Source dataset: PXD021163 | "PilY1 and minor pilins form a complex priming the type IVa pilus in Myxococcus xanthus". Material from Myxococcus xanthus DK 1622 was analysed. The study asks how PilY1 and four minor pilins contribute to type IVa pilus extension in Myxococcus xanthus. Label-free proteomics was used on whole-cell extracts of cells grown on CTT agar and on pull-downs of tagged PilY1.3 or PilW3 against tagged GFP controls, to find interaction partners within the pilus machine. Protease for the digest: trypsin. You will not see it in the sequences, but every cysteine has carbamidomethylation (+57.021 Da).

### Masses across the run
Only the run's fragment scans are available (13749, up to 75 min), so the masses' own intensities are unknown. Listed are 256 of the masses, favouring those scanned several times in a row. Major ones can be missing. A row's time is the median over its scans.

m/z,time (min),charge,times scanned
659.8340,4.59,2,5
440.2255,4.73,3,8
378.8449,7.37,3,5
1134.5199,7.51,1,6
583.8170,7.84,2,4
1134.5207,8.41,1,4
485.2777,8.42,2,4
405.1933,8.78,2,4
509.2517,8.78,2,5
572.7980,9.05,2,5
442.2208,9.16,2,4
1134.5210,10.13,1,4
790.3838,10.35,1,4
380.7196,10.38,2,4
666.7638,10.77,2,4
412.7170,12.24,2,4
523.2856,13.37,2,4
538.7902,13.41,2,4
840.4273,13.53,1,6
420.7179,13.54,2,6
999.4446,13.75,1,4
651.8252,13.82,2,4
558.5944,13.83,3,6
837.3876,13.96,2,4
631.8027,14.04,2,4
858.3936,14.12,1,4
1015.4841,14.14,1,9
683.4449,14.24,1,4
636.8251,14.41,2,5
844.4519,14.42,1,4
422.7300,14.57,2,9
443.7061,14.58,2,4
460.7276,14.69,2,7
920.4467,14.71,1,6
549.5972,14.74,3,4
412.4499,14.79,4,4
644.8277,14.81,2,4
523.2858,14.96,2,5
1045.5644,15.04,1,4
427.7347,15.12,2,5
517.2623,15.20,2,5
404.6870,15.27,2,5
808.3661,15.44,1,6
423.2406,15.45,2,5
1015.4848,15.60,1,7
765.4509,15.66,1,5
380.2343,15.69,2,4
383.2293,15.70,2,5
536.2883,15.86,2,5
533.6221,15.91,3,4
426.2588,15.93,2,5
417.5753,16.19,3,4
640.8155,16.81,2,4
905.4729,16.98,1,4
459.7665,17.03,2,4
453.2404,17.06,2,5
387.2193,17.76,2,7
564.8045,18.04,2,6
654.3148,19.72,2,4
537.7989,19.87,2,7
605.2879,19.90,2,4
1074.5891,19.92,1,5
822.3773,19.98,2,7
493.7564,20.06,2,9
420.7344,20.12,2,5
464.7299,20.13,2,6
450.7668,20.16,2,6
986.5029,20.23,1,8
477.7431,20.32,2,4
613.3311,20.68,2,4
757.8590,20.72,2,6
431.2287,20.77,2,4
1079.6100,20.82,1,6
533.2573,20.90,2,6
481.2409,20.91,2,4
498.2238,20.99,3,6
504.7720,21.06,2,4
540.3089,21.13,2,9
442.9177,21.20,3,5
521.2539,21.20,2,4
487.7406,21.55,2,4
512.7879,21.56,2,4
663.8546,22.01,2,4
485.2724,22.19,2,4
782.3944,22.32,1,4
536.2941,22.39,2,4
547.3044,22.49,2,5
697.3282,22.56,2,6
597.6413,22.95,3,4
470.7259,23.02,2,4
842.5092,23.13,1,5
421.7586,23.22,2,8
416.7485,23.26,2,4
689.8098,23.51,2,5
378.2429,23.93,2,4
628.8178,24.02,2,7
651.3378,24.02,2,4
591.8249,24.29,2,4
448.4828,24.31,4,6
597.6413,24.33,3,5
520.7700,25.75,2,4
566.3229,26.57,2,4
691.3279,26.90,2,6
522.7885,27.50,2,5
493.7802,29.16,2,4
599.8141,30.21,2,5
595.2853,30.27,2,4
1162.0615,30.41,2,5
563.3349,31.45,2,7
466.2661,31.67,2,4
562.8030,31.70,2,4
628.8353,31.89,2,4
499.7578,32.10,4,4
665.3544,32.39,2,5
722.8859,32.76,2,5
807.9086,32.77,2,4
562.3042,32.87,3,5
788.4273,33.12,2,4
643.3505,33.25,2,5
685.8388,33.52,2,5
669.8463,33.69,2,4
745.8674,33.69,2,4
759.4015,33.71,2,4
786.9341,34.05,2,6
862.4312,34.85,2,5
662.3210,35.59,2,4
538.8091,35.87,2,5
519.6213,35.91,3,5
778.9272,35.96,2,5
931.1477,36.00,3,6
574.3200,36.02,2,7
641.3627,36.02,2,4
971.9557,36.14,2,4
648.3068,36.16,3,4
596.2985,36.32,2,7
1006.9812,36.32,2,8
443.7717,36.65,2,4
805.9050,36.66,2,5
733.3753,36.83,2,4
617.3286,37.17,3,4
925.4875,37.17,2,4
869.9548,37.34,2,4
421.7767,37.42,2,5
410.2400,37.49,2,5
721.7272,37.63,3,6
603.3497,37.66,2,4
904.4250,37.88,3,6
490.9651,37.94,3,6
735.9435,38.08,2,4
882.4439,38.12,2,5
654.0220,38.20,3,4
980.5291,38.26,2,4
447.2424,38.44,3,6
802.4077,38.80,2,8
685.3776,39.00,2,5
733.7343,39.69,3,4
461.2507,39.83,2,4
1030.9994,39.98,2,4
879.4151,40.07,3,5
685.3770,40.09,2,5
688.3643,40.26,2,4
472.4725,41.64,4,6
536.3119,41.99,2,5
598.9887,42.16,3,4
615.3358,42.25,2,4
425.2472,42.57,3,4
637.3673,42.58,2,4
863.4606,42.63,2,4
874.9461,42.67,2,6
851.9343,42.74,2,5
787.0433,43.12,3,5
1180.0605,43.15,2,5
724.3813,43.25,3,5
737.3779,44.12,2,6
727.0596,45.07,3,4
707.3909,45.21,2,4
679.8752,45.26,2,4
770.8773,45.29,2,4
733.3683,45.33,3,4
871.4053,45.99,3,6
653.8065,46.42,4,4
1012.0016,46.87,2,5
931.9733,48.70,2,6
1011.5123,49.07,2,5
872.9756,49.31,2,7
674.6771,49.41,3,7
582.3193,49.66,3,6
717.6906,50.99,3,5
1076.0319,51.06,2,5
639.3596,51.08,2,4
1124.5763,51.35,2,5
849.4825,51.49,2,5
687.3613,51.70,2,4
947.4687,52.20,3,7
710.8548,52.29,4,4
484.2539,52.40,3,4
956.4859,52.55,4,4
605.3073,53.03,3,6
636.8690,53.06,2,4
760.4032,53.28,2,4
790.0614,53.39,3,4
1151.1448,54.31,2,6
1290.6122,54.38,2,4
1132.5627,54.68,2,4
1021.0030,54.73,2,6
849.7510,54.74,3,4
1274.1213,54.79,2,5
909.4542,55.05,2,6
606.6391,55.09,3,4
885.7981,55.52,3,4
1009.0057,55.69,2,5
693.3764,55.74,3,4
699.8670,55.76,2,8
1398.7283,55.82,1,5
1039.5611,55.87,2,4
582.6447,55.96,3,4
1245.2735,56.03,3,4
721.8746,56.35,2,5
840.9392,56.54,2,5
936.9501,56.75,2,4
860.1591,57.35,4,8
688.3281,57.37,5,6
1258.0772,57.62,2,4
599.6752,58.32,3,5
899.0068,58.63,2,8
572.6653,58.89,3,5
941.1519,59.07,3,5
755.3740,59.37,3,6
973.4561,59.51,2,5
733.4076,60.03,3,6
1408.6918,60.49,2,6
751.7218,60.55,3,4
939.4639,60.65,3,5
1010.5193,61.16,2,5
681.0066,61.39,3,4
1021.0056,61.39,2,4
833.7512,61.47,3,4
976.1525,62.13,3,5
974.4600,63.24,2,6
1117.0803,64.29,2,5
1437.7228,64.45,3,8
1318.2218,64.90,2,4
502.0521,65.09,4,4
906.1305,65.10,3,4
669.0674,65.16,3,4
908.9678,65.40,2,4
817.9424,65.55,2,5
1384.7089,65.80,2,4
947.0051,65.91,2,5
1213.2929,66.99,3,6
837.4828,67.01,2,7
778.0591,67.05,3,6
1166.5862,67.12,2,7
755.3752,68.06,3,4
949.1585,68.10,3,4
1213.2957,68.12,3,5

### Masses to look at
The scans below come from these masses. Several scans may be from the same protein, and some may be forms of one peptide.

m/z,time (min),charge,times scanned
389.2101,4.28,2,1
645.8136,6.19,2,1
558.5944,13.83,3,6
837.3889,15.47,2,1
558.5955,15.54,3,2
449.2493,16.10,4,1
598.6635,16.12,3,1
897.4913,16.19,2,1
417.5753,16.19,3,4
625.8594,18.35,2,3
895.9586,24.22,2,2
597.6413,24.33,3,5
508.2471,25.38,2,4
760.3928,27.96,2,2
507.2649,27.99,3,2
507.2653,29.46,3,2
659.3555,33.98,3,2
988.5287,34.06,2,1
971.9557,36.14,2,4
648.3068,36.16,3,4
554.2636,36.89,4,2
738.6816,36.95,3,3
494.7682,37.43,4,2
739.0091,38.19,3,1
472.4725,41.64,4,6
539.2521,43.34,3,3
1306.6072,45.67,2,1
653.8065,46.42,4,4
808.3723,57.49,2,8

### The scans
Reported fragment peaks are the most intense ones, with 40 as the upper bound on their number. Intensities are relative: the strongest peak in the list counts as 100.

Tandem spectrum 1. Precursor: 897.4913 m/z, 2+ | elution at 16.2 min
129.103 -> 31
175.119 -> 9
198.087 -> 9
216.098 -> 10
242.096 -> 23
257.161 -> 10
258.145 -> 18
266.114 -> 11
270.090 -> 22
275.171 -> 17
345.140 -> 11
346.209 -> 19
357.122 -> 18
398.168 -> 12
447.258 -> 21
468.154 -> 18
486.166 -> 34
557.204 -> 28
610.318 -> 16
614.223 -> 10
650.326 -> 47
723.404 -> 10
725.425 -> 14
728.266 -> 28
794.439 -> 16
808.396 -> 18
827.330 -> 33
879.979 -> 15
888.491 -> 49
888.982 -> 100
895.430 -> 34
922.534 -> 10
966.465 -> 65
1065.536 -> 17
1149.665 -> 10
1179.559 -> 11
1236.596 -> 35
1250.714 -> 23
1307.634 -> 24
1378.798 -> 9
Call: QSEAKTNLKALYTAQK (99%)
Protein: Type IV major pilin protein PilA (pilA, Q59589)
Fragment ions:
ion	m/z
precursor-NH3++	888.982
precursor-H2O++	888.491
y1-H2O+	129.103
y11+	1250.714
y4+	447.258
y3+	346.209
y2-NH3+	258.145
y2+	275.171
y5+	610.318
y7+	794.439
y13++	725.425
b4-H2O+	398.168
b3+	345.140
b2+	216.098
y8+	922.534
y10+	1149.665
y2-H2O+	257.161
y6+	723.404
b2-H2O+	198.087
y12+	1378.798

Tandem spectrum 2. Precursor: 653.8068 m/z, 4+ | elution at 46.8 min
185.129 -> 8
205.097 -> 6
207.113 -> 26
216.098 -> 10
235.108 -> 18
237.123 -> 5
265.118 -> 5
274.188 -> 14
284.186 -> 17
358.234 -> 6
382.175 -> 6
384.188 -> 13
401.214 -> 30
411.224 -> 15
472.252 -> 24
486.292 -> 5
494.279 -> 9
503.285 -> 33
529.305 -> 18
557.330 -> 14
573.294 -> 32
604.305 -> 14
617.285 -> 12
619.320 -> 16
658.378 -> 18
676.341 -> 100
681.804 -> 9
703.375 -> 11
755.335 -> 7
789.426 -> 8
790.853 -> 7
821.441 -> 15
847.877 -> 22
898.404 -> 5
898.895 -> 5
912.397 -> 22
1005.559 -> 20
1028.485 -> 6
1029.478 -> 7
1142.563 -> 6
Call: SFFSEKDRYSDFANEIGFAPER (99%)
Protein: Type IV major pilin protein PilA (pilA, Q59589)
Fragment ions:
ion	m/z
y6+	676.341
y3+	401.214
a2+	207.113
y4+	472.252
b15++	912.397
b14++	847.877
b2+	235.108
y5+	619.320
y3-NH3+	384.188
b11++	681.804
y7+	789.426
b13++	790.853
b12++	755.335
b3+	382.175
internal GF	205.097

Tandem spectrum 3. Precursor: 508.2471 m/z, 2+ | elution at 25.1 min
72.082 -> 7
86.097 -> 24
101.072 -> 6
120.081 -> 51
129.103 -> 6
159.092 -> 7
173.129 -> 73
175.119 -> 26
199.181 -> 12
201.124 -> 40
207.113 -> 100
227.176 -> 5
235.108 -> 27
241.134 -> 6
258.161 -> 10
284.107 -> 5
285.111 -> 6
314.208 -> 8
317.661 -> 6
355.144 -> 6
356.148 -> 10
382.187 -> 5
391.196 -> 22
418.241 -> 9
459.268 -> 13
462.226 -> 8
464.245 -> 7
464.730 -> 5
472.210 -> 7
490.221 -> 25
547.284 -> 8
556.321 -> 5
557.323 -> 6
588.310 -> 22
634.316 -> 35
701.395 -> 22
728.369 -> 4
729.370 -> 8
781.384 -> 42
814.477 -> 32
Call: SFFSEKDR (99%)
Protein: Type IV major pilin protein PilA (pilA, Q59589)
Fragment ions:
ion	m/z
a2+	207.113
Imm-F	120.081
y6+	781.384
y5+	634.316
b2+	235.108
y1+	175.119
y6++	391.196
y3+	418.241
y4+	547.284
y5++	317.661
y7++	464.730
y6-H2O++	382.187

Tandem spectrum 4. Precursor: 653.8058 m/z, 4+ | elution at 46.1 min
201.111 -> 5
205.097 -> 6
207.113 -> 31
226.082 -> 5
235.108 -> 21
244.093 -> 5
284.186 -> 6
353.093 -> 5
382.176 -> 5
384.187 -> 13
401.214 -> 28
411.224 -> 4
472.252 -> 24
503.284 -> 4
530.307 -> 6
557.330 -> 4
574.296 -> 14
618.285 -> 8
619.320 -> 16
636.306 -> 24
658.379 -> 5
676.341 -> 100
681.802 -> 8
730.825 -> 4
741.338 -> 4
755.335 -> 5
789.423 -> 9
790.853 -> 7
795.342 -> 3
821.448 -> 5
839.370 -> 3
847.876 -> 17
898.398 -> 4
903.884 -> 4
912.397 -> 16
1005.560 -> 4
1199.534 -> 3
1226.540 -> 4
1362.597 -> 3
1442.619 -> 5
Same precursor as scan 2. The peaks in common include scan 2's b13++, b14++, b15++, y3+, y4+, y5+, y6+ and y7+.
Call: SFFSEKDRYSDFANEIGFAPER (99%)
Protein: Type IV major pilin protein PilA (pilA, Q59589)
Fragment ions:
ion	m/z
y6+	676.341
a2+	207.113
y3+	401.214
y4+	472.252
b2+	235.108
b14++	847.876
b15++	912.397
y5+	619.320
y3-NH3+	384.187
y7+	789.423
b11++	681.802
b13++	790.853
internal GF	205.097
b12++	755.335
y3++	201.111
b3+	382.176
internal NE	244.093
internal NE-H2O	226.082
b15-NH3++	903.884
b14-NH3++	839.370
b11+	1362.597

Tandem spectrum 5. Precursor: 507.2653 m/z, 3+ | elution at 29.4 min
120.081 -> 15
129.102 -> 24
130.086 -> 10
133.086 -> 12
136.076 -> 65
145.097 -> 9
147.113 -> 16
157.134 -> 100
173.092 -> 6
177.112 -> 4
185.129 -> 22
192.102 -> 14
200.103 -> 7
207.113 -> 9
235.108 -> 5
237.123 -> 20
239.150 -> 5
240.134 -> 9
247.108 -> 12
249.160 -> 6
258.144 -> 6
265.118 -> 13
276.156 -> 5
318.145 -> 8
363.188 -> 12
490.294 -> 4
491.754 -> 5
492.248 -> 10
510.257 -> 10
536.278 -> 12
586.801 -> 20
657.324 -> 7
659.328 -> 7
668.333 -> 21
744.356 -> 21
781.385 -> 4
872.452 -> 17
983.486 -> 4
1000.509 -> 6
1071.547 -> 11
Call: ALYTAQKSFFSEK (99%)
Protein: Type IV major pilin protein PilA (pilA, Q59589)
Fragment ions:
ion	m/z
a2+	157.134
Imm-Y	136.076
y1-H2O+	129.102
b2+	185.129
y6+	744.356
y11++	668.333
y10++	586.801
internal YT-CO	237.123
y7+	872.452
y1+	147.113
Imm-F	120.081
internal YT	265.118
internal YT-H2O	247.108
y3+	363.188
y9++	536.278
y9+	1071.547
y4+	510.257
y1-NH3+	130.086
y4-H2O+	492.248
internal SF-CO	207.113
internal AQ	200.103
y5+	657.324
y11-H2O++	659.328
y8+	1000.509
y2-H2O+	258.144
y3-H2O++	173.092
y8-H2O++	491.754
internal SF	235.108
y2+	276.156
y8-NH3+	983.486

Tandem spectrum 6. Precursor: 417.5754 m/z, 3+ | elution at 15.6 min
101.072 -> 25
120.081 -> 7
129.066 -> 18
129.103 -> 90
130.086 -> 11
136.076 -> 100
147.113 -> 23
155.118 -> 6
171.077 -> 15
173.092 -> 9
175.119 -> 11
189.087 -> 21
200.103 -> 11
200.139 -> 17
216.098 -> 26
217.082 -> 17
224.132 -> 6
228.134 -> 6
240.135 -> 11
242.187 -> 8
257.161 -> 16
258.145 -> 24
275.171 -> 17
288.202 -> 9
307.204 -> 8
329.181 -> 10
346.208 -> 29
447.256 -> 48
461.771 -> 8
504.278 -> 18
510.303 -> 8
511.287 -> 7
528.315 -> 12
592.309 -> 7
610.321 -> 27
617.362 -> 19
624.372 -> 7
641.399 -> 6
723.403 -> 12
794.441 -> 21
Against scan 1, the neutral mass is about 543.26 Da lighter. Shared peaks include that scan's y2+, y3+, y4+, y5+, y6+ and y7+.
Call: TNLKALYTAQK (99%)
Protein: Type IV major pilin protein PilA (pilA, Q59589)
Fragment ions:
ion	m/z
Imm-Y	136.076
y1-H2O+	129.103
y4+	447.256
y3+	346.208
y5+	610.321
b2+	216.098
Imm-Q	101.072
y2-NH3+	258.145
y1+	147.113
y7+	794.441
internal KA	200.139
y2+	275.171
y2-H2O+	257.161
y6+	723.403
b5+	528.315
internal AQ	200.103
y1-NH3+	130.086
b3+	329.181
internal TA	173.092
y8++	461.771
b5-H2O+	510.303
internal LK	242.187
b5-NH3+	511.287
b6-NH3+	624.372
y5-H2O+	592.309
internal NL	228.134
b6+	641.399
y4++	224.132

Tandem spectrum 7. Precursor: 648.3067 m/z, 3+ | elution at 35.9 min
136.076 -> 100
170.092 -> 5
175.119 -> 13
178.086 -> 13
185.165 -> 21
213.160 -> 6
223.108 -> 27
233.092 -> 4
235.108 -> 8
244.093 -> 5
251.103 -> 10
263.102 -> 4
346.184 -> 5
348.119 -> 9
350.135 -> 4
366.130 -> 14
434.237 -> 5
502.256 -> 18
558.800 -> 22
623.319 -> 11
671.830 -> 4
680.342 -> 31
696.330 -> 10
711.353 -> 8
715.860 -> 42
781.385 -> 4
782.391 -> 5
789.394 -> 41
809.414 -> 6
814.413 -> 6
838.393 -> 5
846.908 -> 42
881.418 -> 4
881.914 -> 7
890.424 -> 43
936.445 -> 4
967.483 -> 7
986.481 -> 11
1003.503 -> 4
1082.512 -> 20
Call: YSDFANEIGFAPERGNR (99%)
Protein: Type IV major pilin protein PilA (pilA, Q59589)
Fragment ions:
ion	m/z
Imm-Y	136.076
y16++	890.424
y13++	715.860
y15++	846.908
y14++	789.394
y12++	680.342
a2+	223.108
y10++	558.800
y9++	502.256
b3+	366.130
y1+	175.119
y9-NH3+	986.481
y11++	623.319
b2+	251.103
b3-H2O+	348.119
internal DF-CO	235.108
y6-NH3+	711.353
y16-NH3++	881.914
y15-NH3++	838.393
internal NE	244.093
y3+	346.184
y7-NH3+	782.391
y16-H2O++	881.418
internal SDF	350.135
internal DF	263.102
y12-NH3++	671.830
y9+	1003.503
b2-H2O+	233.092

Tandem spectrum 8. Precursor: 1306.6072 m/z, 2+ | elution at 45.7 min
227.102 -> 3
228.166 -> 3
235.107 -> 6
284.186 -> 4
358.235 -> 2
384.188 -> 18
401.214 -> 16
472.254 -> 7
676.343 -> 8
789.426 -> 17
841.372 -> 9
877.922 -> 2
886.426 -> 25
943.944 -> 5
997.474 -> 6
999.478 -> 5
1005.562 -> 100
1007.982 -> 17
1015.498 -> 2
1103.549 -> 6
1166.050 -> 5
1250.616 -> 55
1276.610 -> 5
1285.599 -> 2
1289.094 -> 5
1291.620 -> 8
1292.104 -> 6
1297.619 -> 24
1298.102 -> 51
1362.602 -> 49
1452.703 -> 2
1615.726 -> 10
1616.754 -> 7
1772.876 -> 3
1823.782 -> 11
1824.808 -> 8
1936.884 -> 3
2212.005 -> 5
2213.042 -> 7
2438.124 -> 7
Same neutral mass as scan 2, at another charge. Shared peaks include scan 2's b2+, y3+, y4+, y6+ and y7+.
Call: SFFSEKDRYSDFANEIGFAPER (99%)
Protein: Type IV major pilin protein PilA (pilA, Q59589)
Fragment ions:
ion	m/z
y11+	1250.616
precursor-NH3++	1298.102
b11+	1362.602
y15++	886.426
precursor-H2O++	1297.619
y3-NH3+	384.188
y7+	789.426
y17++	1007.982
y3+	401.214
b15+	1823.782
y14+	1615.726
b7+	841.372
y6+	676.343
b21+	2438.124
y19-H2O+	2213.042
y4+	472.254
b8+	997.474
b2+	235.107
y10+	1103.549
b19+	2212.005
y16++	943.944
y17-NH3++	999.478
internal PE	227.102
b16+	1936.884
y15-NH3++	877.922
y9-NH3+	1015.498

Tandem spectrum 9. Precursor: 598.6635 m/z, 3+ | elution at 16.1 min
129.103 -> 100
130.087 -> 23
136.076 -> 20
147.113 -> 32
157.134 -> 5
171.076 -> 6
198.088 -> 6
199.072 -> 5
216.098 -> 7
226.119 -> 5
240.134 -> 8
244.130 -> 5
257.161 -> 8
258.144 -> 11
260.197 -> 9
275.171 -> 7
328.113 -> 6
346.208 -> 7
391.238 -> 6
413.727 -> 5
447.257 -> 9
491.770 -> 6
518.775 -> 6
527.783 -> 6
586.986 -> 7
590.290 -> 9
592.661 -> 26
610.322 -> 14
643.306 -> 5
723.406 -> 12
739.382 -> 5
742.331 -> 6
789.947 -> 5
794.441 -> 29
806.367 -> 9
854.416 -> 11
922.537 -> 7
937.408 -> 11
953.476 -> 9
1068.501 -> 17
Same neutral mass as scan 1, in a different charge state and at about the same time. The peaks in common include scan 1's b2+, y2+, y3+, y4+, y5+, y6+, y7+ and y8+.
Call: QSEAKTNLKALYTAQK (99%)
Protein: Type IV major pilin protein PilA (pilA, Q59589)
Fragment ions:
ion	m/z
y1-H2O+	129.103
y1+	147.113
y7+	794.441
precursor-H2O+++	592.661
y1-NH3+	130.087
Imm-Y	136.076
y5+	610.322
y6+	723.406
y2-NH3+	258.144
y4+	447.257
y2-H2O+	257.161
y3+	346.208
b2+	216.098
y2+	275.171
y8+	922.537
b10-NH3++	527.783
b3-NH3+	328.113
b2-H2O+	198.088
b7-NH3+	742.331
b9-H2O++	491.770
b2-NH3+	199.072
y14++	789.947
Likely interfering peptide: KDVDNAYMIK, charge 2, m/z 598.80; its peaks: b2+ 244.130, y2+ 260.197, y3+ 391.238, b6+ 643.306, y6+ 739.382, b7+ 806.367, b8+ 937.408, y8+ 953.476, y9+ 1068.501

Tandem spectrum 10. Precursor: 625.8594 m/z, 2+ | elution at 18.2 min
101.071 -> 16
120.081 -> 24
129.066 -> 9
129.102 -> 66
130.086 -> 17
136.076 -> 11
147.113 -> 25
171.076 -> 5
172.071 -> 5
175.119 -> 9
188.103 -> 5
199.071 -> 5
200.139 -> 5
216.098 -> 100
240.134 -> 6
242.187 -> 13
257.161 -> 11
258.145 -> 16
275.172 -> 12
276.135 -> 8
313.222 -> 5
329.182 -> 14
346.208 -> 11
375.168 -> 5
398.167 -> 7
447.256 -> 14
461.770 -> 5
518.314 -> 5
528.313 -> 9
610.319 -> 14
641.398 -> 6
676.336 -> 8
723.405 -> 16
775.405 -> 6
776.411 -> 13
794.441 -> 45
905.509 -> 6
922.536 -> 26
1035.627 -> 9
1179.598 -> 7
The same neutral mass as scan 6, in a different charge state, but 3 min later. The peaks in common include that scan's y1+, y2+, y3+, y4+, y5+, y6+, y7+ and y8++.
Call: TNLKALYTAQK (99%)
Protein: Type IV major pilin protein PilA (pilA, Q59589)
Fragment ions:
ion	m/z
b2+	216.098
y1-H2O+	129.102
y7+	794.441
y8+	922.536
y1+	147.113
y1-NH3+	130.086
y6+	723.405
Imm-Q	101.071
y2-NH3+	258.145
b3+	329.182
y5+	610.319
y4+	447.256
internal LK	242.187
y2+	275.172
y2-H2O+	257.161
Imm-Y	136.076
y3+	346.208
b5+	528.313
y9+	1035.627
b6+	641.398
b8+	905.509
internal LKA	313.222
y8++	461.770
y9++	518.314
internal KA	200.139
b2-NH3+	199.071
a2+	188.103

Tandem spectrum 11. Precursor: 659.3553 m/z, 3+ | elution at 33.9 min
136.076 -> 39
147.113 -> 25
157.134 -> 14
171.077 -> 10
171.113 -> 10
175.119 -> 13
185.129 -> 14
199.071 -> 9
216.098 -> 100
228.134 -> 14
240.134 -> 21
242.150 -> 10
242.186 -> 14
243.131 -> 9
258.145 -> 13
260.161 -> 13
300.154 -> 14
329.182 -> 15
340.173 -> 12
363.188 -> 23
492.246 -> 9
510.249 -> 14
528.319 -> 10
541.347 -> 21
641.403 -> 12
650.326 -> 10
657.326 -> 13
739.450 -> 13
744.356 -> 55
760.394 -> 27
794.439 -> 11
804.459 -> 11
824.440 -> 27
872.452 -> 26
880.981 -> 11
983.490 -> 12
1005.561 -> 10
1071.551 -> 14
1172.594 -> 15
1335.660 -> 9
Compared with scan 5, this peptide measures about 456.27 Da heavier. The peaks in common include that scan's y1+, y3+, y5+, y6+, y7+ and y9+. Shifted by that mass: scan 5's b2+ to 641.403 (b6+ here).
Call: TNLKALYTAQKSFFSEK (99%)
Protein: Type IV major pilin protein PilA (pilA, Q59589)
Fragment ions:
ion	m/z
b2+	216.098
y6+	744.356
Imm-Y	136.076
y13++	760.394
y14++	824.440
y7+	872.452
y1+	147.113
y3+	363.188
y10+	1172.594
b3+	329.182
internal AL	185.129
internal NL	228.134
y9+	1071.551
internal LK	242.186
internal AL-CO	157.134
y2-H2O+	258.145
y5+	657.326
b6+	641.403
y8-NH3+	983.490
b7+	804.459
y15++	880.981
b5+	528.319
y11+	1335.660
b2-NH3+	199.071
y4-H2O+	492.246

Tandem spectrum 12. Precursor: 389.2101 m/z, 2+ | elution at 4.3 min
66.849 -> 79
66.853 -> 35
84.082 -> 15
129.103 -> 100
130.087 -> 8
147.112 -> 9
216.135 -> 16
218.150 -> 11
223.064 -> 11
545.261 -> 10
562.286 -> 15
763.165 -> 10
Call: SKQSEAK (99%)
Protein: Type IV major pilin protein PilA (pilA, Q59589)
Fragment ions:
ion	m/z
y1-H2O+	129.103
b2+	216.135
Imm-K-NH3	84.082
y5+	562.286
y2+	218.150
y5-NH3+	545.261
y1+	147.112
y1-NH3+	130.087

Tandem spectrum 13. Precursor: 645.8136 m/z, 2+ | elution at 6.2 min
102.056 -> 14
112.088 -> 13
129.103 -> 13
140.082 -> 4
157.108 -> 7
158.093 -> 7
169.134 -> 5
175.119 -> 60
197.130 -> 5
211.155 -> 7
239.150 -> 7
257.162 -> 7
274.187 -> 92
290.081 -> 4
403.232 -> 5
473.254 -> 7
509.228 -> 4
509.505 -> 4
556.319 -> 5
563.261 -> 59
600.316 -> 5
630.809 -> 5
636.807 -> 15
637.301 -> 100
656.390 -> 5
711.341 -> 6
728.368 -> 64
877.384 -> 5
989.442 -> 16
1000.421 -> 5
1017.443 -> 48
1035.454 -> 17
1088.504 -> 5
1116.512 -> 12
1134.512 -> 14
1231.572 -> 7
Call: RVSAAAGDCEVR (99%)
Protein: Type IV major pilin protein PilA (pilA, Q59589)
Fragment ions:
ion	m/z
precursor-NH3++	637.301
y2+	274.187
b8+	728.368
y1+	175.119
y4+	563.261
b10+	1017.443
y10+	1035.454
a10+	989.442
precursor-H2O++	636.807
y11+	1134.512
Imm-E	102.056
Imm-R-NH3	112.088
b11+	1116.512
y1-NH3+	158.093
y2-NH3+	257.162
y1-H2O+	157.108
b2-NH3+	239.150
b8-NH3+	711.341
y8+	877.384
b10-NH3+	1000.421
y3+	403.232
b6+	556.319
b10++	509.228
internal CE	290.081

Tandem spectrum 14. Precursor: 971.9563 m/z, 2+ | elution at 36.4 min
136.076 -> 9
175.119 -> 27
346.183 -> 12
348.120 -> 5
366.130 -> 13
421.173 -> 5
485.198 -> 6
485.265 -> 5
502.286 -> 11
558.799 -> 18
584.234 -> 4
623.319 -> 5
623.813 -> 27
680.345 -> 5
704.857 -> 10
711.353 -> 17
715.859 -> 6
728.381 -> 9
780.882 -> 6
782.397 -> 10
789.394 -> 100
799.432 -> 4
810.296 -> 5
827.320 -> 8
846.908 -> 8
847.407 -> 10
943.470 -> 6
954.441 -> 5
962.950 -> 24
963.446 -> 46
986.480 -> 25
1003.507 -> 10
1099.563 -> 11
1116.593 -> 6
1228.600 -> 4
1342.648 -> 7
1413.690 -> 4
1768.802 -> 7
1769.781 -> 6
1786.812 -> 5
Same neutral mass as scan 7, at another charge. Recurring here: that scan's y3+, y9+, y10++, y11++, y12++, y13++, y14++ and y15++.
Call: YSDFANEIGFAPERGNR (99%)
Protein: Type IV major pilin protein PilA (pilA, Q59589)
Fragment ions:
ion	m/z
y14++	789.394
precursor-NH3++	963.446
y1+	175.119
y9-NH3+	986.480
precursor-H2O++	962.950
y10++	558.799
y6-NH3+	711.353
b3+	366.130
y3+	346.183
y10-NH3+	1099.563
y4+	502.286
y7-NH3+	782.397
y15++ 13C	847.407
y9+	1003.507
Imm-Y	136.076
y6+	728.381
y15++	846.908
b7+	827.320
y12-NH3+	1342.648
b16+	1768.802
y14-NH3++	780.882
y13++	715.859
y10+	1116.593
b3-H2O+	348.120
b7-NH3+	810.296
y12++	680.345
y11++	623.319
internal SDFA	421.173
b5+	584.234
y13-NH3+	1413.690
y11-NH3+	1228.600

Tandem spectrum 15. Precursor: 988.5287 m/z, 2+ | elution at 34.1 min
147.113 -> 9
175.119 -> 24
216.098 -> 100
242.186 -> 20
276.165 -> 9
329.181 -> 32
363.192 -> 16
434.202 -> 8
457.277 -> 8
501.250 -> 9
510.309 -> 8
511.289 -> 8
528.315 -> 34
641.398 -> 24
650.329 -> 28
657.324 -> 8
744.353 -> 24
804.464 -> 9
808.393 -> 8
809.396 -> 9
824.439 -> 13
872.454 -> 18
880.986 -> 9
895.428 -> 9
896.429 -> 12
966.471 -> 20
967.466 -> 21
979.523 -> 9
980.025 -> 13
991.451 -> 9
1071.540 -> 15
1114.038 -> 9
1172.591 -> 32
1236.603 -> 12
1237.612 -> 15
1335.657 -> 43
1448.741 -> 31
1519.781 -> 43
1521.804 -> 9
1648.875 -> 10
The same neutral mass as scan 11, at another charge and at about the same time. The peaks in common include scan 11's y5+, y6+, y7+, y9+, y10+, y11+, y14++ and y15++.
Call: TNLKALYTAQKSFFSEK (99%)
Protein: Type IV major pilin protein PilA (pilA, Q59589)
Fragment ions:
ion	m/z
b2+	216.098
y13+	1519.781
y11+	1335.657
b5+	528.315
y10+	1172.591
b3+	329.181
y12+	1448.741
y6+	744.353
b6+	641.398
internal LK	242.186
y7+	872.454
y3+	363.192
y9+	1071.540
y14++	824.439
precursor-NH3++	980.025
y1+	147.113
b7+	804.464
precursor-H2O++	979.523
y15++	880.986
b5-NH3+	511.289
b5-H2O+	510.309
y5+	657.324
b4+	457.277

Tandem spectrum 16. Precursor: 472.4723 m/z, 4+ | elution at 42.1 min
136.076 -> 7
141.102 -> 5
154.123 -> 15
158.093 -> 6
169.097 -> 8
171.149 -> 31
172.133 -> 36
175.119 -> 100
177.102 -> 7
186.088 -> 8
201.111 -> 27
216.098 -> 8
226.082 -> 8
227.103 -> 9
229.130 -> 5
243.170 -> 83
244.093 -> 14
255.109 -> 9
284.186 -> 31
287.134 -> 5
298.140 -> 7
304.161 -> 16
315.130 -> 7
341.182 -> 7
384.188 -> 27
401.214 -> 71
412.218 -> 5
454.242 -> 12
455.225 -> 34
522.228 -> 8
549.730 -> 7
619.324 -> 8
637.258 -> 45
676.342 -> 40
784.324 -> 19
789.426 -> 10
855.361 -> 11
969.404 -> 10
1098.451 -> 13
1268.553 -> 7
Against scan 4, the neutral mass is about 725.33 Da lighter. The peaks in common include scan 4's y3+, y3++, y5+, y6+ and y7+. Moved by the same mass, divided by the ion's charge: scan 4's b11+ to 637.258 (b5+ here), b15++ to 549.730 (b9++ here).
Call: DRYSDFANEIGFAPER (99%)
Protein: Type IV major pilin protein PilA (pilA, Q59589)
Fragment ions:
ion	m/z
y1+	175.119
y3+	401.214
b5+	637.258
y6+	676.342
y4-NH3+	455.225
y3++	201.111
y3-NH3+	384.188
b6+	784.324
y2+	304.161
internal NE	244.093
b9+	1098.451
y4-H2O+	454.242
b7+	855.361
b8+	969.404
y7+	789.426
internal PE	227.103
b2-NH3+	255.109
y5+	619.324
internal NE-H2O	226.082
internal AN	186.088
internal NE-CO	216.098
internal AP	169.097
b4+	522.228
Imm-Y	136.076
internal ANE	315.130
internal APE	298.140
b11+	1268.553
b9++	549.730
y1-NH3+	158.093
internal AP-CO	141.102
y2-NH3+	287.134

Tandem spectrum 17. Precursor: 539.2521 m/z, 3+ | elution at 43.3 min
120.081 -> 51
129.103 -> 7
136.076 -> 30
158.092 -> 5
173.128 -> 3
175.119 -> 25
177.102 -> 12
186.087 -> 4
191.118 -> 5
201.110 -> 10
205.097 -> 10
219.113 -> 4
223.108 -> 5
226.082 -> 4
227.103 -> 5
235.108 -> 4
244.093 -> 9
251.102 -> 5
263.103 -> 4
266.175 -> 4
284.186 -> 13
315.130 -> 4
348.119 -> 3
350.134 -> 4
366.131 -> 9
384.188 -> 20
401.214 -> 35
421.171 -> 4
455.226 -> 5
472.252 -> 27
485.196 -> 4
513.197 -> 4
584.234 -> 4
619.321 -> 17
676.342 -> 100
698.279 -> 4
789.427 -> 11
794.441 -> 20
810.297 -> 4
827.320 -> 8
Compared with scan 16, the neutral mass is about 271.13 Da lighter. Shared peaks include that scan's y1+, y3+, y3++, y5+, y6+ and y7+. Shifted by that mass: that scan's b4+ to 251.102 (b2+ here), b5+ to 366.131 (b3+ here), b6+ to 513.197 (b4+ here), b7+ to 584.234 (b5+ here), b8+ to 698.279 (b6+ here).
Call: YSDFANEIGFAPER (99%)
Protein: Type IV major pilin protein PilA (pilA, Q59589)
Fragment ions:
ion	m/z
y6+	676.342
Imm-F	120.081
y3+	401.214
Imm-Y	136.076
y4+	472.252
y1+	175.119
y3-NH3+	384.188
y5+	619.321
internal GF-CO	177.102
y7+	789.427
y3++	201.110
internal GF	205.097
b3+	366.131
internal NE	244.093
b7+	827.320
a2+	223.108
internal PE	227.103
internal FA-CO	191.118
y1-NH3+	158.092
b2+	251.102
y4-NH3+	455.226
internal SDFA	421.171
b5+	584.234
internal FA	219.113
internal DF-CO	235.108
internal ANE	315.130
internal AN	186.087
b7-NH3+	810.297
internal NE-H2O	226.082
internal SDF	350.134
internal DF	263.103
b4+	513.197
b6+	698.279
b3-H2O+	348.119

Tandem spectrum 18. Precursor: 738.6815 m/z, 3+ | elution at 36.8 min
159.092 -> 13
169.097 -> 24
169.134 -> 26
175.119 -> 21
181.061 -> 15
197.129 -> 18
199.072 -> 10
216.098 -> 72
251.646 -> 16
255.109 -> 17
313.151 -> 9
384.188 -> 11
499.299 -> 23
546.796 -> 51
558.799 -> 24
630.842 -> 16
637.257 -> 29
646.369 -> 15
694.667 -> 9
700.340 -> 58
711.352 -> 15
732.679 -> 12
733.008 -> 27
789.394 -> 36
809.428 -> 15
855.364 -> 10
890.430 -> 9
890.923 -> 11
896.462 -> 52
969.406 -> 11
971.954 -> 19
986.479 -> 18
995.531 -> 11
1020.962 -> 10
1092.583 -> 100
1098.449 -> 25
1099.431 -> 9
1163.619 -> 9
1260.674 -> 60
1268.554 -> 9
Relative to scan 7, the neutral mass is about 271.12 Da heavier. Recurring here: that scan's y1+, y10++, y14++ and y16++. Moved by the same mass: that scan's b3+ to 637.257 (b5+ here).
Call: DRYSDFANEIGFAPERGNR (99%)
Protein: Type IV major pilin protein PilA (pilA, Q59589)
Fragment ions:
ion	m/z
y18+++	700.340
y14++	789.394
b5+	637.257
precursor-NH3+++	733.008
b9+	1098.449
y10++	558.799
y1+	175.119
y17++	971.954
y9-NH3+	986.479
b2-NH3+	255.109
y4++	251.646
y6-NH3+	711.352
precursor-H2O+++	732.679
b8+	969.406
b7+	855.364
y16++	890.430
b11+	1268.554
Likely interfering peptide: SQPAPVSYFPVQR, charge 2, m/z 738.39; its peaks: b2+ 216.098, b3+ 313.151, b4+ 384.188, y4+ 499.299, y5+ 646.369, y6+ 809.428, y7+ 896.462, y8+ 995.531, y9+ 1092.583, y10+ 1163.619, y11+ 1260.674

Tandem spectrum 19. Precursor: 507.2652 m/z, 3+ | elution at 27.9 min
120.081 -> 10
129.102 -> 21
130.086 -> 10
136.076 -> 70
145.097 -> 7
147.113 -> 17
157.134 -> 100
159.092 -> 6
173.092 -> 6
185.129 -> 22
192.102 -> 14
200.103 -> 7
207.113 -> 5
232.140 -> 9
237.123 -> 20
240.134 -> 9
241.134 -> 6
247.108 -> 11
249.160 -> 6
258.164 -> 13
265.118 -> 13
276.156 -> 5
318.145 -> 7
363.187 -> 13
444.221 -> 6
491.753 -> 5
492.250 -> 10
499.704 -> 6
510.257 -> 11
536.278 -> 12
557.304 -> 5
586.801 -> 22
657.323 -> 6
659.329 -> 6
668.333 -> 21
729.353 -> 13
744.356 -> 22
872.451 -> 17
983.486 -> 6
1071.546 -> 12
The same precursor as scan 5. Shared peaks include scan 5's y4+, y5+, y6+, y7+, y9+, y9++, y10++ and y11++.
Call: ALYTAQKSFFSEK (99%)
Protein: Type IV major pilin protein PilA (pilA, Q59589)
Fragment ions:
ion	m/z
a2+	157.134
Imm-Y	136.076
y10++	586.801
y6+	744.356
b2+	185.129
y11++	668.333
y1-H2O+	129.102
internal YT-CO	237.123
y7+	872.451
y1+	147.113
y3+	363.187
internal YT	265.118
y9++	536.278
y9+	1071.546
internal YT-H2O	247.108
y4+	510.257
y4-H2O+	492.250
Imm-F	120.081
y1-NH3+	130.086
internal AQ	200.103
y8-NH3+	983.486
y5+	657.323
y11-H2O++	659.329
y3-H2O++	173.092
y8-H2O++	491.753
y2+	276.156

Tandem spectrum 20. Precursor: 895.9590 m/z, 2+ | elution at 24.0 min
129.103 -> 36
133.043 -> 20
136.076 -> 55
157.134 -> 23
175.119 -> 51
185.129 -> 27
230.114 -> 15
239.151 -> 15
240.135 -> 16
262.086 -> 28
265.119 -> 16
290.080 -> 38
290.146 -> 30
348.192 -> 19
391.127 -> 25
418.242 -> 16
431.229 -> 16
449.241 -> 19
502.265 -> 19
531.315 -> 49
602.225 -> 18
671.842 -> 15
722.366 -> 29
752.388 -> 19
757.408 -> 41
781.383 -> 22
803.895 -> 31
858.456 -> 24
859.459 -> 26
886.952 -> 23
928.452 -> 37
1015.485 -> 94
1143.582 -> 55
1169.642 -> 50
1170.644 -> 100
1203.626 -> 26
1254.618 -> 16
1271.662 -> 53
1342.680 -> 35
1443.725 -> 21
Against scan 5, the neutral mass is about 271.13 Da heavier. Recurring here: that scan's b2+. Shifted by that mass: scan 5's y1+ to 418.242 (y3+ here), y4+ to 781.383 (y6+ here), y5+ to 928.452 (y7+ here), y6+ to 1015.485 (y8+ here), y7+ to 1143.582 (y9+ here).
Call: ALYTAQKSFFSEKDR (99%)
Protein: Type IV major pilin protein PilA (pilA, Q59589)
Fragment ions:
ion	m/z
y8+	1015.485
Imm-Y	136.076
y9+	1143.582
y1+	175.119
y7+	928.452
y11+	1342.680
y13++	803.895
y2+	290.146
y12++	722.366
b2+	185.129
precursor-H2O++	886.952
a2+	157.134
y6+	781.383
y12+	1443.725
b3+	348.192
b5-H2O+	502.265
b4+	449.241
b4-H2O+	431.229
internal YT	265.119
y10-NH3+	1254.618
y3+	418.242
y11++	671.842
Likely interfering peptide: CETGATPTITPEPSTVK, charge 2, m/z 894.94; its peaks: b2+ 290.080, b3+ 391.127, y5+ 531.315, y7+ 757.408, y8+ 858.456, y11+ 1169.642

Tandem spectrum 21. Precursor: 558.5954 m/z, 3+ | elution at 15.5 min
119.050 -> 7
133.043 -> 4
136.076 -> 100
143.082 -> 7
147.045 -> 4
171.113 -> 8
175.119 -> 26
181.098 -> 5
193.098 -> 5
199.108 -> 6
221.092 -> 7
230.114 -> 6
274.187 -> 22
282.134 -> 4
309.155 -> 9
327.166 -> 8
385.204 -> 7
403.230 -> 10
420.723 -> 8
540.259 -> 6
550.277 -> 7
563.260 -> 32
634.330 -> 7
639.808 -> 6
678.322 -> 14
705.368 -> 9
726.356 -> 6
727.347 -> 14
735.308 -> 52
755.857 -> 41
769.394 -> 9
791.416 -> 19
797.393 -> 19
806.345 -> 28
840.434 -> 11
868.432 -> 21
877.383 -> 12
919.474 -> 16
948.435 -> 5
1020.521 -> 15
Compared with scan 13, the neutral mass is about 383.15 Da heavier. The peaks in common include scan 13's y1+, y2+, y3+, y4+ and y8+.
Call: YGYRVSAAAGDCEVR (99%)
Protein: Type IV major pilin protein PilA (pilA, Q59589)
Fragment ions:
ion	m/z
Imm-Y	136.076
y6+	735.308
y14++	755.857
y4+	563.260
y7+	806.345
y1+	175.119
y2+	274.187
b8+	868.432
b7+	797.393
y13++	727.347
y8+	877.383
a8+	840.434
y3+	403.230
a7+	769.394
internal AA	143.082
b2+	221.092
b6+	726.356
b4+	540.259
internal SAA	230.114
a2+	193.098
y4++	282.134
Imm-C(cam)	133.043
Likely interfering peptide: PTQIQNNFR, charge 2, m/z 559.29; its peaks: b2+ 199.108, b3+ 327.166, y4+ 550.277, y6+ 791.416, y7+ 919.474, y8+ 1020.521

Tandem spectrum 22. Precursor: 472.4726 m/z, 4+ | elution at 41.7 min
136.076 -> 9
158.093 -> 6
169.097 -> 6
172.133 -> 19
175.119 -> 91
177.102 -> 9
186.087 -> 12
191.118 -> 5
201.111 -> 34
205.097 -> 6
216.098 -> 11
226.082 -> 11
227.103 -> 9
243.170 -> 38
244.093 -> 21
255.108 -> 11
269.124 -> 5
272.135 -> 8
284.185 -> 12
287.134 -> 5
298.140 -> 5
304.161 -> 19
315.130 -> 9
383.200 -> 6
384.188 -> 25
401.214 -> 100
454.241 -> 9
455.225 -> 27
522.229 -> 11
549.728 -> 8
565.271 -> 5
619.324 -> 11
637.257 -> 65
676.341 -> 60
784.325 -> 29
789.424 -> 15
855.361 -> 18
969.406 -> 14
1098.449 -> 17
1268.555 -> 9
Same precursor as scan 16 and at about the same time. Shared peaks include scan 16's b11+, y1+, y2+, y3+, y3++, y5+, y6+ and y7+.
Call: DRYSDFANEIGFAPER (99%)
Protein: Type IV major pilin protein PilA (pilA, Q59589)
Fragment ions:
ion	m/z
y3+	401.214
y1+	175.119
b5+	637.257
y6+	676.341
y3++	201.111
b6+	784.325
y4-NH3+	455.225
y3-NH3+	384.188
internal NE	244.093
y2+	304.161
b7+	855.361
b9+	1098.449
y7+	789.424
b8+	969.406
internal AN	186.087
y5+	619.324
b4+	522.229
b2-NH3+	255.108
internal NE-CO	216.098
internal NE-H2O	226.082
y4-H2O+	454.241
b11+	1268.555
internal GF-CO	177.102
internal PE	227.103
Imm-Y	136.076
internal ANE	315.130
b9++	549.728
b2+	272.135
internal GF	205.097
internal AP	169.097
y1-NH3+	158.093
y3-H2O+	383.200
y2-NH3+	287.134
internal APE	298.140

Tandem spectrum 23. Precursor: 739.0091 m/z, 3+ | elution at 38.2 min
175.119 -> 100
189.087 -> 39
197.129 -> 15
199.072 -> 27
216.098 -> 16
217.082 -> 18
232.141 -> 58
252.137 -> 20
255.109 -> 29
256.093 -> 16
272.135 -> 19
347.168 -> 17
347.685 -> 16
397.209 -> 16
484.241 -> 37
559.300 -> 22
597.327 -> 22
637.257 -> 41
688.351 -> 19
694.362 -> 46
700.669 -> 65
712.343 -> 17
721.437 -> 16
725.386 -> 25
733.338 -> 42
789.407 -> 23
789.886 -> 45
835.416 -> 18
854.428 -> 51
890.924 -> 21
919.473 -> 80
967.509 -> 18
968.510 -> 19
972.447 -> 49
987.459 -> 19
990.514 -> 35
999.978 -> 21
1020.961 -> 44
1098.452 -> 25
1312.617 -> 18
Relative to scan 18, the neutral mass is about 0.98 Da heavier. Shared peaks include scan 18's b5+, b9+ and y1+. Moved by the same mass, divided by the ion's charge: that scan's y4++ to 252.137, y14++ to 789.886, y16++ to 890.924, y17++ to 972.447, y18+++ to 700.669.
Call: DRYSDFANEIGFAPERGN(+0.98)R (90%)
Protein: Type IV major pilin protein PilA (pilA, Q59589)
Fragment ions:
ion	m/z
y1+	175.119
y18+++	700.669
y17++	972.447
y14++	789.886
b18++	1020.961
precursor-NH3+++	733.338
b5+	637.257
b2-NH3+	255.109
b9+	1098.452
y16++	890.924
y4++	252.137
b2+	272.135
y9-NH3+	987.459
y3+	347.168
y6-NH3+	712.343

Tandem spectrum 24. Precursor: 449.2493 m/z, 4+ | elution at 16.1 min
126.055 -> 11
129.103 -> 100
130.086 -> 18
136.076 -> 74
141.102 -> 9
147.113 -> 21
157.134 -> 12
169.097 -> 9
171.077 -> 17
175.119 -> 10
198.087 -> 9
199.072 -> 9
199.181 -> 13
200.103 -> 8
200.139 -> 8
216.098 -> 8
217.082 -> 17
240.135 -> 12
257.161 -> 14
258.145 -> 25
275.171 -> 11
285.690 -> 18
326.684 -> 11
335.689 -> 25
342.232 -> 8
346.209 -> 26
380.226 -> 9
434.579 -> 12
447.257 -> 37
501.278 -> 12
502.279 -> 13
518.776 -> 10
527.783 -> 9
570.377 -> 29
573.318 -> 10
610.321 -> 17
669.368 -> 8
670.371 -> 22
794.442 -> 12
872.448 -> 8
The same neutral mass as scan 1, in a different charge state and at about the same time. Shared peaks include that scan's b2+, y2+, y3+, y4+, y5+ and y7+.
Call: QSEAKTNLKALYTAQK (99%)
Protein: Type IV major pilin protein PilA (pilA, Q59589)
Fragment ions:
ion	m/z
y1-H2O+	129.103
Imm-Y	136.076
y4+	447.257
y3+	346.209
y2-NH3+	258.145
y1+	147.113
y1-NH3+	130.086
y5+	610.321
y2-H2O+	257.161
y7+	794.442
y2+	275.171
b2-NH3+	199.072
b2-H2O+	198.087
b10-NH3++	527.783
b8+	872.448
b2+	216.098

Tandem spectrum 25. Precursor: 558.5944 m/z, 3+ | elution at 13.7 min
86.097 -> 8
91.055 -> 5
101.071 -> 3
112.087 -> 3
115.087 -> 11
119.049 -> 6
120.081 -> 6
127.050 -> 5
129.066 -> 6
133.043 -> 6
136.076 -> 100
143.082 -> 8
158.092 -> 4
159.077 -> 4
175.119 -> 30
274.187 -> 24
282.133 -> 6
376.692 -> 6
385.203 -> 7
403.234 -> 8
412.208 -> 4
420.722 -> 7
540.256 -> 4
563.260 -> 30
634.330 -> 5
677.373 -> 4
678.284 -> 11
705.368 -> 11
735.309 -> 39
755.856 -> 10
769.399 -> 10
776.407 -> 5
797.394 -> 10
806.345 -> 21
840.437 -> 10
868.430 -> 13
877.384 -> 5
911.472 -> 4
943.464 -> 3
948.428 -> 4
Same precursor as scan 21, but 2 min earlier. Recurring here: scan 21's y2+, y3+, y4+, y4++, y6+, y7+, y8+ and y14++.
Call: YGYRVSAAAGDCEVR (99%)
Protein: Type IV major pilin protein PilA (pilA, Q59589)
Fragment ions:
ion	m/z
Imm-Y	136.076
y6+	735.309
y1+	175.119
y4+	563.260
y2+	274.187
y7+	806.345
b8+	868.430
internal AA-CO	115.087
y5+	678.284
a8+	840.437
b7+	797.394
y14++	755.856
a7+	769.399
y3+	403.234
internal AA	143.082
Imm-C(cam)	133.043
y4++	282.133
internal AG	129.066
y8+	877.384
b4+	540.256
internal SA	159.077
y1-NH3+	158.092
y9+	948.428
Imm-R-NH3	112.087
internal AG-CO	101.071

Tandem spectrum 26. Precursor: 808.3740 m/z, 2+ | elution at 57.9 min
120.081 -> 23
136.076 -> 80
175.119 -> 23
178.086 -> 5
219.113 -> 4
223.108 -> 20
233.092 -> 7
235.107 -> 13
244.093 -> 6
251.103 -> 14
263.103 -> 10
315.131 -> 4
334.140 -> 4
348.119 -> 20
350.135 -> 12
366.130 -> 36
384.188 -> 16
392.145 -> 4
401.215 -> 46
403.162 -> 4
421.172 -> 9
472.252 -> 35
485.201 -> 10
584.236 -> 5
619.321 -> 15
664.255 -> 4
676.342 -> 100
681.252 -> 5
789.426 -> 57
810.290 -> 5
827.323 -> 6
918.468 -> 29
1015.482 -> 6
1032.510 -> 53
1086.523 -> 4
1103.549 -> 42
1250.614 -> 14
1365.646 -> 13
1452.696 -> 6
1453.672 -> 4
Same neutral mass as scan 17, in a different charge state, but 15 min later. The peaks in common include scan 17's b5+, b7+, y1+, y3+, y4+, y5+, y6+ and y7+.
Call: YSDFANEIGFAPER (99%)
Protein: Type IV major pilin protein PilA (pilA, Q59589)
Fragment ions:
ion	m/z
y6+	676.342
Imm-Y	136.076
y7+	789.426
y9+	1032.510
y3+	401.215
y10+	1103.549
b3+	366.130
y4+	472.252
y8+	918.468
y1+	175.119
Imm-F	120.081
b3-H2O+	348.119
a2+	223.108
y3-NH3+	384.188
y5+	619.321
y11+	1250.614
b2+	251.103
y12+	1365.646
internal DF-CO	235.107
internal SDF	350.135
internal DF	263.103
internal SDFA	421.172
b2-H2O+	233.092
internal NE	244.093
b7+	827.323
y9-NH3+	1015.482
b6-NH3+	681.252
b7-NH3+	810.290
b5+	584.236
y10-NH3+	1086.523
internal FA	219.113
internal DFA	334.140
internal ANE	315.131

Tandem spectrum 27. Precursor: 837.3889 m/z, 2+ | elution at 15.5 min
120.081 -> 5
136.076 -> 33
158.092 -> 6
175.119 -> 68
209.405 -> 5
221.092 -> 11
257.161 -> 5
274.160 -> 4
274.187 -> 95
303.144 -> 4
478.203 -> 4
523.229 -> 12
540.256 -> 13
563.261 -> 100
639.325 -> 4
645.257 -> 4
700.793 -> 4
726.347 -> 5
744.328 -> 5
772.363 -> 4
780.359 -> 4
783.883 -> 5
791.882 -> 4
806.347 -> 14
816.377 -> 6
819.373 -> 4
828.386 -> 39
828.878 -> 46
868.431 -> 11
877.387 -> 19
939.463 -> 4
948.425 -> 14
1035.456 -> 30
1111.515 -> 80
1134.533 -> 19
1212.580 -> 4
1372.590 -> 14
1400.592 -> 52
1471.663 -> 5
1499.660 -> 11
The same neutral mass as scan 21, in a different charge state and at about the same time. Shared peaks include scan 21's b2+, b4+, b8+, y1+, y2+, y4+, y7+ and y8+.
Call: YGYRVSAAAGDCEVR (99%)
Protein: Type IV major pilin protein PilA (pilA, Q59589)
Fragment ions:
ion	m/z
y4+	563.261
y2+	274.187
b11+	1111.515
y1+	175.119
b13+	1400.592
precursor-NH3++	828.878
precursor-H2O++	828.386
Imm-Y	136.076
y10+	1035.456
y8+	877.387
y11+	1134.533
y7+	806.347
y9+	948.425
a13+	1372.590
b4+	540.256
b4-NH3+	523.229
b14+	1499.660
b2+	221.092
b8+	868.431
y1-NH3+	158.092
y2-NH3+	257.161
a14+	1471.663
b9+	939.463
b5+	639.325
b13++	700.793

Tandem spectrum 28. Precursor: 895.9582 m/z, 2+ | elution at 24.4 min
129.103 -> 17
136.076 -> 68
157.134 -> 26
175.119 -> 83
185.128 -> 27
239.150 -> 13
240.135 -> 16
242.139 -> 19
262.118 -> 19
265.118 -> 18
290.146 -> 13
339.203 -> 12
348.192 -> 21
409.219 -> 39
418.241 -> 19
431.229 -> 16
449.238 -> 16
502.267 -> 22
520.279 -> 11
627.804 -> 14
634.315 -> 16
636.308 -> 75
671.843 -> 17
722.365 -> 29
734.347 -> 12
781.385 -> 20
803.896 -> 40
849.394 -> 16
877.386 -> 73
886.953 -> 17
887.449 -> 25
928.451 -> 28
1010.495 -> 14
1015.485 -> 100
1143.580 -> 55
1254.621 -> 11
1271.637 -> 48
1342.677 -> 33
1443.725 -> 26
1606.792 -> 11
The same precursor as scan 20 and at about the same time. The peaks in common include that scan's y7+, y8+, y9+, y11+, y11++, y12+, y12++ and y13++.
Call: ALYTAQKSFFSEKDR (99%)
Protein: Type IV major pilin protein PilA (pilA, Q59589)
Fragment ions:
ion	m/z
y8+	1015.485
y1+	175.119
Imm-Y	136.076
y9+	1143.580
y10+	1271.637
y13++	803.896
y11+	1342.677
y12++	722.365
y7+	928.451
b2+	185.128
y12+	1443.725
a2+	157.134
precursor-NH3++	887.449
b5-H2O+	502.267
b3+	348.192
y6+	781.385
y3+	418.241
internal YT	265.118
y11++	671.843
precursor-H2O++	886.953
b4+	449.238
y5+	634.315
b4-H2O+	431.229
y10-NH3++	627.804
y2+	290.146
b5+	520.279
y10-NH3+	1254.621
y13+	1606.792

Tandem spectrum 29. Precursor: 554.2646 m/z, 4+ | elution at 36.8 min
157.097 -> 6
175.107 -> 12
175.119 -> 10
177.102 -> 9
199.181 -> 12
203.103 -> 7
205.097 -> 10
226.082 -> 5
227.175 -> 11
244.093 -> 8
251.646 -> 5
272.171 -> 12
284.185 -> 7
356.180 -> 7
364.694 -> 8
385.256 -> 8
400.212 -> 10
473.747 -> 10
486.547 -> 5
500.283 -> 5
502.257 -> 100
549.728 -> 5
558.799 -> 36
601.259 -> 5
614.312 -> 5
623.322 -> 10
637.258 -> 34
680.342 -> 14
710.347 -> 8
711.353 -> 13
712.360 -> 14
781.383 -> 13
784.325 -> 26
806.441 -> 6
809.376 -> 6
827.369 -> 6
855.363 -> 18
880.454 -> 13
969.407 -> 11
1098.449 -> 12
Same neutral mass as scan 18, at another charge and at about the same time. Shared peaks include scan 18's b5+, b7+, b8+, b9+, y1+, y4++ and y10++.
Call: DRYSDFANEIGFAPERGNR (99%)
Protein: Type IV major pilin protein PilA (pilA, Q59589)
Fragment ions:
ion	m/z
y9++	502.257
y10++	558.799
b5+	637.258
b6+	784.325
b7+	855.363
y12++	680.342
y6-NH3+	711.353
b9+	1098.449
b8+	969.407
y11++	623.322
y1+	175.119
y7++	400.212
internal GF	205.097
y8++	473.747
internal GF-CO	177.102
internal NE	244.093
y6++	364.694
y6-NH3++	356.180
a7+	827.369
internal NE-H2O	226.082
b9++	549.728
y4++	251.646

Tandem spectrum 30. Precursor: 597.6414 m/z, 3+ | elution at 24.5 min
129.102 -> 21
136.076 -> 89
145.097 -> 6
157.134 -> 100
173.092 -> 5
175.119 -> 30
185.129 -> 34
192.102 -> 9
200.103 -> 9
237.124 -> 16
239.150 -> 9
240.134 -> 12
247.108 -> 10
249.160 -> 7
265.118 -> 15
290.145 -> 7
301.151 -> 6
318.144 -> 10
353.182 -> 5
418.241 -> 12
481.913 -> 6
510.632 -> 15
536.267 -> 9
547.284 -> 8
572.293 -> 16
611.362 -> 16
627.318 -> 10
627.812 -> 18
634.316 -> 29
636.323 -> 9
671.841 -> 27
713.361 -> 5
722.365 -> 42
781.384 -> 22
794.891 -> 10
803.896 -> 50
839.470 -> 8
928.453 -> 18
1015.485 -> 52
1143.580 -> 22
The same neutral mass as scan 28, at another charge and at about the same time. The peaks in common include that scan's y5+, y6+, y7+, y8+, y9+, y11++, y12++ and y13++.
Call: ALYTAQKSFFSEKDR (99%)
Protein: Type IV major pilin protein PilA (pilA, Q59589)
Fragment ions:
ion	m/z
a2+	157.134
Imm-Y	136.076
y8+	1015.485
y13++	803.896
y12++	722.365
b2+	185.129
y1+	175.119
y5+	634.316
y11++	671.841
y6+	781.384
y9+	1143.580
y10-NH3++	627.812
y7+	928.453
y9++	572.293
internal YT-CO	237.124
internal YT	265.118
y3+	418.241
internal YT-H2O	247.108
y13-H2O++	794.891
y10-H2O++	627.318
y13+++	536.267
y10++	636.323
internal AQ	200.103
y4+	547.284
y2+	290.145
y12+++	481.913
internal TA-CO	145.097
internal TAQ	301.151
y12-H2O++	713.361
internal TA	173.092

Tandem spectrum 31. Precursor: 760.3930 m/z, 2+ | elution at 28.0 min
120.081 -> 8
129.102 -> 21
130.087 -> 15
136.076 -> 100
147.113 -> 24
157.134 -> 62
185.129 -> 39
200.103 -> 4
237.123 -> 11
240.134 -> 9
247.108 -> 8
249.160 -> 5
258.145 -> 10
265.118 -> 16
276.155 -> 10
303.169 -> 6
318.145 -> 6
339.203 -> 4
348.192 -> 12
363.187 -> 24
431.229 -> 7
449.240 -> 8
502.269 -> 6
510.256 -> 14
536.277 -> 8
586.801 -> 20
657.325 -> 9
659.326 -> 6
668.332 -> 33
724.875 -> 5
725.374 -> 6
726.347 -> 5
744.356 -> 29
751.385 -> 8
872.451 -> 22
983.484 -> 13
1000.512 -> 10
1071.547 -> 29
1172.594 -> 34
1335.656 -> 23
Same neutral mass as scan 19, at another charge and at about the same time. Shared peaks include scan 19's y4+, y5+, y6+, y7+, y9+, y9++, y10++ and y11++.
Call: ALYTAQKSFFSEK (99%)
Protein: Type IV major pilin protein PilA (pilA, Q59589)
Fragment ions:
ion	m/z
Imm-Y	136.076
a2+	157.134
b2+	185.129
y10+	1172.594
y11++	668.332
y9+	1071.547
y6+	744.356
y1+	147.113
y3+	363.187
y11+	1335.656
y7+	872.451
y1-H2O+	129.102
y10++	586.801
internal YT	265.118
y1-NH3+	130.087
y4+	510.256
y8-NH3+	983.484
b3+	348.192
internal YT-CO	237.123
y8+	1000.512
y2-H2O+	258.145
y2+	276.155
y5+	657.325
precursor-H2O++	751.385
y9++	536.277
internal YT-H2O	247.108
b4+	449.240
Imm-F	120.081
b4-H2O+	431.229
y11-H2O++	659.326
b5-H2O+	502.269
y12++ 13C	725.374
y6-H2O+	726.347
y12++	724.875
internal AQ	200.103

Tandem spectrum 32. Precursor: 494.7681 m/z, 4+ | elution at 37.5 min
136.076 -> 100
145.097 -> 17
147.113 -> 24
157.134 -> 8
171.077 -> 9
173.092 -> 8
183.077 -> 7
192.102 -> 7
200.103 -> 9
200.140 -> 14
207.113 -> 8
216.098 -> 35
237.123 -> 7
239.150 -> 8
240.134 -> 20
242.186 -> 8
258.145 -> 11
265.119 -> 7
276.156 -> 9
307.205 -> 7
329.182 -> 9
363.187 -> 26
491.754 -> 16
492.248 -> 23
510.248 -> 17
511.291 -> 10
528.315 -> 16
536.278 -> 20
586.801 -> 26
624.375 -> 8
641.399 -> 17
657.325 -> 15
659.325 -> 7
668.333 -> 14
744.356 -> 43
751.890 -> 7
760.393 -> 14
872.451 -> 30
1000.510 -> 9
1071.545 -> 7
Same neutral mass as scan 15, in a different charge state, but 3 min later. The peaks in common include scan 15's b5+, b6+, y1+, y3+, y5+, y6+, y7+ and y9+.
Call: TNLKALYTAQKSFFSEK (99%)
Protein: Type IV major pilin protein PilA (pilA, Q59589)
Fragment ions:
ion	m/z
Imm-Y	136.076
y6+	744.356
b2+	216.098
y7+	872.451
y10++	586.801
y3+	363.187
y1+	147.113
y4-H2O+	492.248
y9++	536.278
b6+	641.399
b5+	528.315
y8-H2O++	491.754
y5+	657.325
y11++	668.333
y13++	760.393
internal KA	200.140
y2-H2O+	258.145
b5-NH3+	511.291
internal AQ	200.103
y8+	1000.510
y2+	276.156
b3+	329.182
b6-NH3+	624.375
y3-H2O++	173.092
internal LK	242.186
y9+	1071.545
internal YT	265.119
internal YT-CO	237.123
y11-H2O++	659.325

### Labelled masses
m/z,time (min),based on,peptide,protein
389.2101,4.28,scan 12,SKQSEAK,pilA
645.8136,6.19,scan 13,RVSAAAGDCEVR,pilA
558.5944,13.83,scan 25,YGYRVSAAAGDCEVR,pilA
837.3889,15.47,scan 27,YGYRVSAAAGDCEVR,pilA
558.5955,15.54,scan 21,YGYRVSAAAGDCEVR,pilA
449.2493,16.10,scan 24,QSEAKTNLKALYTAQK,pilA
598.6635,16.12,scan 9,QSEAKTNLKALYTAQK,pilA
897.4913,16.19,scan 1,QSEAKTNLKALYTAQK,pilA
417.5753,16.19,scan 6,TNLKALYTAQK,pilA
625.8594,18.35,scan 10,TNLKALYTAQK,pilA
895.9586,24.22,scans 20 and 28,ALYTAQKSFFSEKDR,pilA
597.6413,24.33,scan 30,ALYTAQKSFFSEKDR,pilA
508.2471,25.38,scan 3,SFFSEKDR,pilA
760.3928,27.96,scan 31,ALYTAQKSFFSEK,pilA
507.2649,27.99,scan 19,ALYTAQKSFFSEK,pilA
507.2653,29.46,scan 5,ALYTAQKSFFSEK,pilA
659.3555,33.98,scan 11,TNLKALYTAQKSFFSEK,pilA
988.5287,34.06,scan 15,TNLKALYTAQKSFFSEK,pilA
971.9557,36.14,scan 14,YSDFANEIGFAPERGNR,pilA
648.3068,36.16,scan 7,YSDFANEIGFAPERGNR,pilA
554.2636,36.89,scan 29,DRYSDFANEIGFAPERGNR,pilA
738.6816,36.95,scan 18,DRYSDFANEIGFAPERGNR,pilA
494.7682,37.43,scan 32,TNLKALYTAQKSFFSEK,pilA
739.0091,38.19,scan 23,DRYSDFANEIGFAPERGN(+0.98)R,pilA
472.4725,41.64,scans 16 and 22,DRYSDFANEIGFAPER,pilA
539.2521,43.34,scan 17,YSDFANEIGFAPER,pilA
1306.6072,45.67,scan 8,SFFSEKDRYSDFANEIGFAPER,pilA
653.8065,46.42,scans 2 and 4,SFFSEKDRYSDFANEIGFAPER,pilA
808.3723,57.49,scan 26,YSDFANEIGFAPER,pilA

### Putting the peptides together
- Scans 1, 2, 3, 4, 5, 6, 7, 8, 9, 10, 11, 12, 13, 14, 15, 16, 17, 18, 19, 20, 21, 22, 23, 24, 25, 26, 27, 28, 29, 30, 31 and 32: 14 peptides of Type IV major pilin protein PilA (pilA, Q59589). These scans cover residues 43-100 of its 220 residues.